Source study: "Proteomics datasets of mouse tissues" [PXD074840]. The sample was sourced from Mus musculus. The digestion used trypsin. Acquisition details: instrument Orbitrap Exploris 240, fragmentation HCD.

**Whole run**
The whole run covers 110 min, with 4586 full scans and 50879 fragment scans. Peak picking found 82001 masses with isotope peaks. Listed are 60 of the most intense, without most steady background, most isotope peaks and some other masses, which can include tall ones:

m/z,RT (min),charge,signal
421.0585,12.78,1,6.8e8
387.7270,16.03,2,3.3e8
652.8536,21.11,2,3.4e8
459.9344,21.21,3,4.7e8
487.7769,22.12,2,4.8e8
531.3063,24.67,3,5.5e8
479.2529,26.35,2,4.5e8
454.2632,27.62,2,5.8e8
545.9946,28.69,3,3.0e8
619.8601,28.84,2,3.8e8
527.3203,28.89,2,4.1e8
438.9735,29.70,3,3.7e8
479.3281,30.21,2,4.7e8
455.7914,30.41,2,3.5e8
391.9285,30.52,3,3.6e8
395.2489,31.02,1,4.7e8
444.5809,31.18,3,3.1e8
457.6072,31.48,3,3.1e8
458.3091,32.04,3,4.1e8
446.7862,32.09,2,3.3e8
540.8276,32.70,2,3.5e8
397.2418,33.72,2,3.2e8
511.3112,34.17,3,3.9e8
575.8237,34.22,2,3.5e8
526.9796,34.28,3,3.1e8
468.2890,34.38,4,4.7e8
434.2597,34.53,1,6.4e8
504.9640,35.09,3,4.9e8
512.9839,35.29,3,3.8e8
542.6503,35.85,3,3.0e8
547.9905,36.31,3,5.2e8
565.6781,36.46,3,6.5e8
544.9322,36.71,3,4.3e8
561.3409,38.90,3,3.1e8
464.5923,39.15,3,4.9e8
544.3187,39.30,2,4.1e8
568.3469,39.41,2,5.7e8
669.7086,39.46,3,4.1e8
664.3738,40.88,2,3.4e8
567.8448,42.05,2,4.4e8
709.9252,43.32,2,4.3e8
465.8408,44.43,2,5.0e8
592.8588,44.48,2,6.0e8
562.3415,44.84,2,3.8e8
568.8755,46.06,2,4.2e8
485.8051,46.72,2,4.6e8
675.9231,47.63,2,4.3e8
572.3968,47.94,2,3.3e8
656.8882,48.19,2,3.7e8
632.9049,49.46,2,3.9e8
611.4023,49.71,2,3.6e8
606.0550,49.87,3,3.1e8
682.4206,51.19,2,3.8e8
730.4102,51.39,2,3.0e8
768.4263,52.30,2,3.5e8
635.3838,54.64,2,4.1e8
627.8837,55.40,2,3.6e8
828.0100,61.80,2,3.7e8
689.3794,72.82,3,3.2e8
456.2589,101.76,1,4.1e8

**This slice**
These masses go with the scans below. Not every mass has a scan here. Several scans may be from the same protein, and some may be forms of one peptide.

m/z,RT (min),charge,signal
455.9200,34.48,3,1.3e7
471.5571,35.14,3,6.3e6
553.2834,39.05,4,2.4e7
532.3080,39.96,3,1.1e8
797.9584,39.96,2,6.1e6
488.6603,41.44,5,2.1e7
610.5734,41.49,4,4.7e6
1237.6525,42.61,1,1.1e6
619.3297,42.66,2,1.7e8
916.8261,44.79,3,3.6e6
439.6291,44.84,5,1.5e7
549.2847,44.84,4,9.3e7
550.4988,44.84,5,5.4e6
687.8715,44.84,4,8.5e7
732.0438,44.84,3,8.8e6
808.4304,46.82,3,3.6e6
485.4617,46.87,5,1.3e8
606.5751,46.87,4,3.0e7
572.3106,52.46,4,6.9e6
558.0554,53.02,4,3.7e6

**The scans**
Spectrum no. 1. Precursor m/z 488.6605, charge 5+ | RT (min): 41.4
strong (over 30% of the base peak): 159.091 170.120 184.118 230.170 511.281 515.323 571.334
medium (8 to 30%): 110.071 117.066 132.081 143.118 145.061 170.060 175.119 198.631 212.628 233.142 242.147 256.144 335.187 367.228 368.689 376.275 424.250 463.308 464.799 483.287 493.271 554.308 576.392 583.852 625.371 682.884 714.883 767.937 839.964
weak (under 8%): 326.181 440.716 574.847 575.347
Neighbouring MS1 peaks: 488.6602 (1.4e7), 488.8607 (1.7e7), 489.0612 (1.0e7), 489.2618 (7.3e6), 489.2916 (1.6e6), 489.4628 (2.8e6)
Interpretation: [+229.1629]-HGSWGSGLDM[+15.9949]HTK[+229.1629]PWIR
Match confidence: very strong
Ion assignments: y1 +R at 175.119; y4 +PWI at 571.334; y5²⁺ +K[+229.1629] at 464.799; y6²⁺ +T at 515.323; y7²⁺ +H at 583.852; y9²⁺ +DM[+15.9949] at 714.883; b1 +[+229.1629]-H at 367.228; b1²⁺ at 184.118; b2 +G at 424.250; b2²⁺ at 212.628; b3 +S at 511.281; b3²⁺ at 256.144; y4-NH3 at 554.308; y7-H2O²⁺ at 574.847; y9-CH4SO²⁺ at 682.884; b3-H2O at 493.271; b5-H2O²⁺ at 368.689; b7-H2O²⁺ at 440.716; a3 at 483.287; GS-CO internal at 117.066; GS internal at 145.061; imm H at 110.071; imm W at 159.091; whole tag at 230.170; y7-H2O²⁺ isotope at 575.347

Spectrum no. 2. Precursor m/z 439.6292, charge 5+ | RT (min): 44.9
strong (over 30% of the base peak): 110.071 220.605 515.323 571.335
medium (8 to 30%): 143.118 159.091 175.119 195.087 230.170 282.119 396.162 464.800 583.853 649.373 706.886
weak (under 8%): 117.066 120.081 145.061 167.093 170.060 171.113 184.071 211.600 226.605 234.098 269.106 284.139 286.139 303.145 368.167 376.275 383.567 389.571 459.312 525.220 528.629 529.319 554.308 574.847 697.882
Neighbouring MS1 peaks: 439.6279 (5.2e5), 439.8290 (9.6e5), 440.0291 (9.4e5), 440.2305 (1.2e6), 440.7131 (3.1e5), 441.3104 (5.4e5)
Against scan 1, this peptide measures about 245.16 Da lighter. Recurring here: that scan's y1, y4, y5²⁺, y6²⁺ and y7²⁺.
Interpretation: HGSWGSGLDMHTK[+229.1629]PWIR
Match confidence: very strong
Ion assignments: y1 +R at 175.119; y4 +PWI at 571.335; y5²⁺ +K[+229.1629] at 464.800; y6²⁺ +T at 515.323; y7²⁺ +H at 583.853; y7³⁺ at 389.571; y8²⁺ +M at 649.373; y9²⁺ +D at 706.886; b2 +HG at 195.087; b3 +S at 282.119; b5 +WG at 525.220; y4-NH3 at 554.308; y7-H2O²⁺ at 574.847; y9-H2O²⁺ at 697.882; a2 at 167.093; GS-CO internal at 117.066; GL-CO internal at 143.118; GS internal at 145.061; GL internal at 171.113; MH internal at 269.106; PW internal at 284.139; GLD internal at 286.139; TK[+229.1629] internal at 459.312; imm H at 110.071; imm W at 159.091; whole tag at 230.170

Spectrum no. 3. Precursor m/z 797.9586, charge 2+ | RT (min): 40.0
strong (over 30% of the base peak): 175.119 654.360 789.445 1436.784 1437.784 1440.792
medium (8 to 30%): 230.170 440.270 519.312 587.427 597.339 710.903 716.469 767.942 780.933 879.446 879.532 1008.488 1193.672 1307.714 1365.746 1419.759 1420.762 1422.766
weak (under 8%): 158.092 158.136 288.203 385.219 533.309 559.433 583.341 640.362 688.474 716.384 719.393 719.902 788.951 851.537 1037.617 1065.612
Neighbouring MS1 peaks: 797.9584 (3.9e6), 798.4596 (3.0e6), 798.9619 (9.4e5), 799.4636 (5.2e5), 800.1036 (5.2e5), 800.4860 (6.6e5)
Interpretation: [+229.1629]-K[+229.1629]EYWQNLR
Match confidence: very strong
Ion assignments: y1 +R at 175.119; y2 +L at 288.203; y5 +WQN at 716.384; y6 +Y at 879.446; y7 +E at 1008.488; b1 +[+229.1629]-K[+229.1629] at 587.427; b2 +E at 716.469; b3 +Y at 879.532; b4 +W at 1065.612; b4²⁺ at 533.309; b5 +Q at 1193.672; b5²⁺ at 597.339; b6 +N at 1307.714; b6²⁺ at 654.360; b7²⁺ +L at 710.903; y1-NH3 at 158.092; y3-NH3 at 385.219; a1 at 559.433; a2 at 688.474; a3 at 851.537; a4 at 1037.617; parent-H2O²⁺ at 788.951; parent-NH3²⁺ at 789.445; whole tag at 230.170

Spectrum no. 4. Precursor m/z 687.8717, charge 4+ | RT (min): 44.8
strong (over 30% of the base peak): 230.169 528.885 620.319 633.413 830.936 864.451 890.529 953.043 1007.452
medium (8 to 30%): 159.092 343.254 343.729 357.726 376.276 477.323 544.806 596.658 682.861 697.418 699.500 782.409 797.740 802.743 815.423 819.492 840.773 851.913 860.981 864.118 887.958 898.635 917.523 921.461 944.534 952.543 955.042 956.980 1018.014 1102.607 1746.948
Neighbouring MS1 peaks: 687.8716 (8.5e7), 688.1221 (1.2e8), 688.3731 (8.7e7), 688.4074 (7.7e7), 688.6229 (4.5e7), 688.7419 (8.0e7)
Interpretation: [+229.1629]-IASGRPYNPSMSRPDAWGVTK[+229.1629]
Match confidence: very strong
Ion assignments: y1 +K[+229.1629] at 376.276; y2 +T at 477.323; y4 +GV at 633.413; y5 +W at 819.492; y6 +A at 890.529; y8 +PD at 1102.607; y12²⁺ at 782.409; y13²⁺ +P at 830.936; y14²⁺ +N at 887.958; y16²⁺ +PY at 1018.014; y20³⁺ at 802.743; b1 +[+229.1629]-I at 343.254; b5²⁺ at 357.726; b8²⁺ +PYN at 544.806; b15³⁺ at 620.319; b5-NH3 at 697.418; b13-NH3²⁺ at 815.423; b15-NH3²⁺ at 921.461; b16-NH3²⁺ at 956.980; imm W at 159.092; whole tag at 230.169

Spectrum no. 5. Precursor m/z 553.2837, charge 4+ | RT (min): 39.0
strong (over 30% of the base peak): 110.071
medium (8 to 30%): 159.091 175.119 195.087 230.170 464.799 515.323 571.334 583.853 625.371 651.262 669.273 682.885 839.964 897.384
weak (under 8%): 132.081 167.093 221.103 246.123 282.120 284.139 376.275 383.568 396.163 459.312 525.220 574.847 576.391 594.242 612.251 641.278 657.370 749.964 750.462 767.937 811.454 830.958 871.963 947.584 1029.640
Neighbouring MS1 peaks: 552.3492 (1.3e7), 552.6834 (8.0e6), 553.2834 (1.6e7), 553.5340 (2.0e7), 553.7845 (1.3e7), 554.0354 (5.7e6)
Against scan 1, the neutral mass is about 229.16 Da lighter. The peaks in common include scan 1's y1, y4, y5²⁺, y6²⁺ and y7²⁺. Shifted by that mass: scan 1's b2 to 195.087, b3 to 282.120.
Interpretation: HGSWGSGLDM[+15.9949]HTK[+229.1629]PWIR
Match confidence: very strong
Ion assignments: y1 +R at 175.119; y4 +PWI at 571.334; y5²⁺ +K[+229.1629] at 464.799; y6 +T at 1029.640; y6²⁺ at 515.323; y7²⁺ +H at 583.853; y8²⁺ +M[+15.9949] at 657.370; y13²⁺ at 871.963; b2 +HG at 195.087; b3 +S at 282.120; b5 +WG at 525.220; b6 +S at 612.251; b7 +G at 669.273; b9 +LD at 897.384; y7-H2O²⁺ at 574.847; y8-CH4SO²⁺ at 625.371; y13-CH4SO²⁺ at 839.964; b6-H2O at 594.242; b7-H2O at 651.262; a2 at 167.093; a7 at 641.278; PW internal at 284.139; TK[+229.1629] internal at 459.312; imm H at 110.071; imm W at 159.091; whole tag at 230.170

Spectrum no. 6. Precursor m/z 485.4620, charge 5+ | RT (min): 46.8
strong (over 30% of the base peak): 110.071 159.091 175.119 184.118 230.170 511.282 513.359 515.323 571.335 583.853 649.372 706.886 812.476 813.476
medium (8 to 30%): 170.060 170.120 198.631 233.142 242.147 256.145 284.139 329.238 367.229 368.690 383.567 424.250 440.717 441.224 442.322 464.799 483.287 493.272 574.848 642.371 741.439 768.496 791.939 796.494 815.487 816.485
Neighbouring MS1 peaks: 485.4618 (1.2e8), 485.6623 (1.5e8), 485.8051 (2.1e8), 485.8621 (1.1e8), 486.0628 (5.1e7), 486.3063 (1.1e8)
Against scan 2, the neutral mass is about 229.16 Da heavier. Shared peaks include scan 2's y1, y4, y5²⁺, y6²⁺, y7²⁺, y8²⁺ and y9²⁺. Shifted by that mass: scan 2's b2 to 424.250, b3 to 511.282.
Interpretation: [+229.1629]-HGSWGSGLDMHTK[+229.1629]PWIR
Match confidence: very strong
Ion assignments: y1 +R at 175.119; y4 +PWI at 571.335; y5²⁺ +K[+229.1629] at 464.799; y6²⁺ +T at 515.323; y7²⁺ +H at 583.853; y8²⁺ +M at 649.372; y9²⁺ +D at 706.886; y11²⁺ +GL at 791.939; b1 +[+229.1629]-H at 367.229; b1²⁺ at 184.118; b2 +G at 424.250; b3 +S at 511.282; b3²⁺ at 256.145; y7-H2O²⁺ at 574.848; b3-H2O at 493.272; b5-H2O²⁺ at 368.690; b7-H2O²⁺ at 440.717; a3 at 483.287; PW internal at 284.139; imm H at 110.071; imm W at 159.091; whole tag at 230.170

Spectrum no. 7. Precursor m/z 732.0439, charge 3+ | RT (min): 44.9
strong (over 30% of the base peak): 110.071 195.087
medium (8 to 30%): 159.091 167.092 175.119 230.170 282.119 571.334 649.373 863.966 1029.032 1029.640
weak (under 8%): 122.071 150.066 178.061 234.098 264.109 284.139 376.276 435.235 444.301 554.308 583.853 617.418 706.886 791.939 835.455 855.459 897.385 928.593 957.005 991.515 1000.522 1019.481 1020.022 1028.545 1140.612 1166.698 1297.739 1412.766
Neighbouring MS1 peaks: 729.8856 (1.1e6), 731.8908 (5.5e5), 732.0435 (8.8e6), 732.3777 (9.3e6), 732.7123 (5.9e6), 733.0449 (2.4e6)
Same neutral mass as scan 2, in a different charge state and at about the same time. Shared peaks include that scan's b2, b3, y1, y4, y7²⁺, y8²⁺ and y9²⁺.
Interpretation: HGSWGSGLDMHTK[+229.1629]PWIR
Match confidence: very strong
Ion assignments: y1 +R at 175.119; y4 +PWI at 571.334; y5 +K[+229.1629] at 928.593; y6 +T at 1029.640; y7 +H at 1166.698; y7²⁺ at 583.853; y8 +M at 1297.739; y8²⁺ at 649.373; y9 +D at 1412.766; y9²⁺ at 706.886; y11²⁺ +GL at 791.939; y12²⁺ +S at 835.455; y13²⁺ +G at 863.966; y14²⁺ +W at 957.005; y15²⁺ +S at 1000.522; y16²⁺ +G at 1029.032; b2 +HG at 195.087; b3 +S at 282.119; b9 at 897.385; y4-NH3 at 554.308; y13-NH3²⁺ at 855.459; y15-H2O²⁺ at 991.515; y16-H2O²⁺ at 1020.022; b3-H2O at 264.109; a2 at 167.092; PW internal at 284.139; imm H at 110.071; imm W at 159.091; whole tag at 230.170

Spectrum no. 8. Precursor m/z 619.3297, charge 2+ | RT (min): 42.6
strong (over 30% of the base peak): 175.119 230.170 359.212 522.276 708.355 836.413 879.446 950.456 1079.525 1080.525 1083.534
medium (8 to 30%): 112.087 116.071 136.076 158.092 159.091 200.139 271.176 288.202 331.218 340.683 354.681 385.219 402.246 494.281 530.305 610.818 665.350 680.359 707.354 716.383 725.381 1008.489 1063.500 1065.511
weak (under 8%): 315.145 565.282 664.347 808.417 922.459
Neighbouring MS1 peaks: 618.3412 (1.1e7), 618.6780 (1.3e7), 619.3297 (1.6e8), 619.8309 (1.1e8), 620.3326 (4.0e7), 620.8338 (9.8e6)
Against scan 3, the neutral mass is about 357.26 Da lighter. Shared peaks include that scan's y1, y2, y5 and y6. Moved by the same mass: scan 3's b2 to 359.212 (b1 here), b3 to 522.276 (b2 here), b4 to 708.355 (b3 here), b5 to 836.413 (b4 here), b6 to 950.456 (b5 here).
Interpretation: [+229.1629]-EYWQNLR
Match confidence: very strong
Ion assignments: y1 +R at 175.119; y2 +L at 288.202; y3 +N at 402.246; y4 +Q at 530.305; y5 +W at 716.383; y6 +Y at 879.446; b1 +[+229.1629]-E at 359.212; b2 +Y at 522.276; b3 +W at 708.355; b4 +Q at 836.413; b5 +N at 950.456; y1-NH3 at 158.092; y2-NH3 at 271.176; y3-NH3 at 385.219; a1 at 331.218; a2 at 494.281; a3 at 680.359; a4 at 808.417; a5 at 922.459; parent-NH3²⁺ at 610.818; WQ internal at 315.145; imm R-NH3 at 112.087; imm Y at 136.076; imm W at 159.091; whole tag at 230.170

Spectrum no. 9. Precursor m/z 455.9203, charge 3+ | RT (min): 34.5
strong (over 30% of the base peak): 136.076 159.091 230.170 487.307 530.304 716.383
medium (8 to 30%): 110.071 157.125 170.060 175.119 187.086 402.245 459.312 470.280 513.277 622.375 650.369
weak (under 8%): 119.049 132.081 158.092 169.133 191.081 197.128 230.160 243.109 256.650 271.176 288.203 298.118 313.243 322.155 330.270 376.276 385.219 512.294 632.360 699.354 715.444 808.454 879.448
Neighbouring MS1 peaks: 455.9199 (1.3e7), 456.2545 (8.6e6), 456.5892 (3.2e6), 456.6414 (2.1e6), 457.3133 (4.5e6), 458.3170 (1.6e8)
Relative to scan 3, this peptide measures about 229.16 Da lighter. Recurring here: that scan's y1, y2, y5 and y6. Shifted by that mass: scan 3's b2 to 487.307, b3 to 650.369.
Interpretation: K[+229.1629]EYWQNLR
Match confidence: moderate
Competing matches: [+229.1629]-KEYWQNLR (very weak)
Positional isomers that this scan does not fully resolve.
Ion assignments for the leading candidate: y1 +R at 175.119; y2 +L at 288.203; y3 +N at 402.245; y4 +Q at 530.304; y5 +W at 716.383; y6 +Y at 879.448; b2 +K[+229.1629]E at 487.307; b3 +Y at 650.369; y1-NH3 at 158.092; y2-NH3 at 271.176; y3-NH3 at 385.219; y4-H2O at 512.294; y4-NH3 at 513.277; y5-NH3 at 699.354; b2-NH3 at 470.280; b3-H2O at 632.360; a1 at 330.270; a2 at 459.312; a3 at 622.375; QN internal at 243.109; imm Y at 136.076; imm W at 159.091; whole tag at 230.170

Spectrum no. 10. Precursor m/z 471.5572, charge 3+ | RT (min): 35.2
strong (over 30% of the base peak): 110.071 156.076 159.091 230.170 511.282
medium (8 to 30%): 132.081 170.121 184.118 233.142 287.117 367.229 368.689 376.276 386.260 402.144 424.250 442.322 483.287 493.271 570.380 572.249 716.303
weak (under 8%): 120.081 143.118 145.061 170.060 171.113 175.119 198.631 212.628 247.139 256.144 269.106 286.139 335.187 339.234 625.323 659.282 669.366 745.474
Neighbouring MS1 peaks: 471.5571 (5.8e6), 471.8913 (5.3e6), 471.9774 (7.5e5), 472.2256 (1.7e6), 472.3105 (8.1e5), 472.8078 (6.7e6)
Against scan 6, the neutral mass is about 1010.62 Da lighter. Recurring here: that scan's b1, b1²⁺, b2, b3 and b3²⁺.
Interpretation: [+229.1629]-HGSWGSGLDMH
Match confidence: very strong
Ion assignments: y1 +H at 156.076; y2 +M at 287.117; y3 +D at 402.144; y5 +GL at 572.249; y6 +S at 659.282; y7 +G at 716.303; b1 +[+229.1629]-H at 367.229; b1²⁺ at 184.118; b2 +G at 424.250; b2²⁺ at 212.628; b3 +S at 511.282; b3²⁺ at 256.144; y2-H2O at 269.106; b3-H2O at 493.271; b3-H2O²⁺ at 247.139; b5-H2O²⁺ at 368.689; a1 at 339.234; a3 at 483.287; GL-CO internal at 143.118; GS internal at 145.061; GL internal at 171.113; GLD internal at 286.139; imm H at 110.071; imm W at 159.091; whole tag at 230.170

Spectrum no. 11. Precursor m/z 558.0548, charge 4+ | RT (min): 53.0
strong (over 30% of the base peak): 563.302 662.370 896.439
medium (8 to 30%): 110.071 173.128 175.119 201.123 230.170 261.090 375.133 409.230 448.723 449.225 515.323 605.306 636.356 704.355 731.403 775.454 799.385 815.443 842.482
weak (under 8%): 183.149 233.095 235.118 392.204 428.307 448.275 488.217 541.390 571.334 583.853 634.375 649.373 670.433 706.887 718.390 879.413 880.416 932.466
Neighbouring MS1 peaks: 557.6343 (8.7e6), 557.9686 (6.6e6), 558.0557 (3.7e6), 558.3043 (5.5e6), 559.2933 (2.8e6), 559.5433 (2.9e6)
Against scan 7, this peptide measures about 35.08 Da heavier. Shared peaks include scan 7's y1, y4, y7²⁺, y8²⁺ and y9²⁺. Moved by the same mass: that scan's b9 to 932.466 (b7 here).
Interpretation: [+229.1629]-SWGSGLDMHTK[+229.1629]PWIR
Match confidence: strong
Ion assignments: y1 +R at 175.119; y4 +PWI at 571.334; y6²⁺ +TK[+229.1629] at 515.323; y7²⁺ +H at 583.853; y8²⁺ +M at 649.373; y9²⁺ +D at 706.887; b5 at 704.355; b7 +LD at 932.466; imm H at 110.071; whole tag at 230.170

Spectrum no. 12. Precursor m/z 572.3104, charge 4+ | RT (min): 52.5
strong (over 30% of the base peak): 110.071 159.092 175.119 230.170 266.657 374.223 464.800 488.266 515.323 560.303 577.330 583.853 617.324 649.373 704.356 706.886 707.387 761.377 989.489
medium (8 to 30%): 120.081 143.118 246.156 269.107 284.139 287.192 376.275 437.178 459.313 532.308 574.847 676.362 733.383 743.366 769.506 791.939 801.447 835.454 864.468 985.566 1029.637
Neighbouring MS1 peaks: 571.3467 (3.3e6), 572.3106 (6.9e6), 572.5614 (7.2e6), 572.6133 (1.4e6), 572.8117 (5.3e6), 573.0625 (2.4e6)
Against scan 11, this peptide measures about 57.02 Da heavier. Shared peaks include that scan's y1, y6²⁺, y7²⁺, y8²⁺ and y9²⁺. Shifted by that mass: scan 11's b5 to 761.377 (b6 here), b7 to 989.489 (b8 here).
Interpretation: [+229.1629]-GSWGSGLDMHTK[+229.1629]PWIR
Match confidence: very strong
Ion assignments: y1 +R at 175.119; y5²⁺ at 464.800; y6 +T at 1029.637; y6²⁺ at 515.323; y7²⁺ +H at 583.853; y8²⁺ +M at 649.373; y9²⁺ +D at 706.886; y11²⁺ +GL at 791.939; y12²⁺ +S at 835.454; b1 +[+229.1629]-G at 287.192; b2 +S at 374.223; b3 +W at 560.303; b4 +G at 617.324; b5 +S at 704.356; b6 +G at 761.377; b8 +LD at 989.489; y7-H2O²⁺ at 574.847; b6-H2O at 743.366; a3 at 532.308; a5 at 676.362; a6 at 733.383; MH internal at 269.107; PW internal at 284.139; TK[+229.1629] internal at 459.313; imm H at 110.071; imm W at 159.092; whole tag at 230.170; y9²⁺ isotope at 707.387

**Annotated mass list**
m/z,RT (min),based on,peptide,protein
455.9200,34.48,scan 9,K[+229.1629]EYWQNLR (site uncertain),Bhmt
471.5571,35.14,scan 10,[+229.1629]-HGSWGSGLDMH,Bhmt
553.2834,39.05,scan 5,HGSWGSGLDM[+15.9949]HTK[+229.1629]PWIR,Bhmt
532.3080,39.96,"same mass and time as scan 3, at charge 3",[+229.1629]-K[+229.1629]EYWQNLR,Bhmt
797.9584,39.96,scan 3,[+229.1629]-K[+229.1629]EYWQNLR,Bhmt
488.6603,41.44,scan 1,[+229.1629]-HGSWGSGLDM[+15.9949]HTK[+229.1629]PWIR,Bhmt
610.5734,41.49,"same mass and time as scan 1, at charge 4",[+229.1629]-HGSWGSGLDM[+15.9949]HTK[+229.1629]PWIR,Bhmt
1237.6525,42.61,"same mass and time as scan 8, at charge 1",[+229.1629]-EYWQNLR,Bhmt
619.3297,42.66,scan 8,[+229.1629]-EYWQNLR,Bhmt
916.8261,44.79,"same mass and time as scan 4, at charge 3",[+229.1629]-IASGRPYNPSMSRPDAWGVTK[+229.1629],Bhmt
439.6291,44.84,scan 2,HGSWGSGLDMHTK[+229.1629]PWIR,Bhmt
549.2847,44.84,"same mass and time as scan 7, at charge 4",HGSWGSGLDMHTK[+229.1629]PWIR,Bhmt
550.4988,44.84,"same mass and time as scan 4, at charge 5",[+229.1629]-IASGRPYNPSMSRPDAWGVTK[+229.1629],Bhmt
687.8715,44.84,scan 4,[+229.1629]-IASGRPYNPSMSRPDAWGVTK[+229.1629],Bhmt
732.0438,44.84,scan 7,HGSWGSGLDMHTK[+229.1629]PWIR,Bhmt
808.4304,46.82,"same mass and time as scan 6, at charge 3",[+229.1629]-HGSWGSGLDMHTK[+229.1629]PWIR,Bhmt
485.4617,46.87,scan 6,[+229.1629]-HGSWGSGLDMHTK[+229.1629]PWIR,Bhmt
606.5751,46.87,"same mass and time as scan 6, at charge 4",[+229.1629]-HGSWGSGLDMHTK[+229.1629]PWIR,Bhmt
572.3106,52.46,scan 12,[+229.1629]-GSWGSGLDMHTK[+229.1629]PWIR,Bhmt
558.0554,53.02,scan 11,[+229.1629]-SWGSGLDMHTK[+229.1629]PWIR,Bhmt

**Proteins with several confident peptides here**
- Scans 1, 2, 3, 4, 5, 6, 7, 8, 9, 10, 11 and 12: 7 peptides of Betaine--homocysteine S-methyltransferase 1 (Bhmt, O35490). These scans cover residues 328-344 and 349-377 of its 407 residues.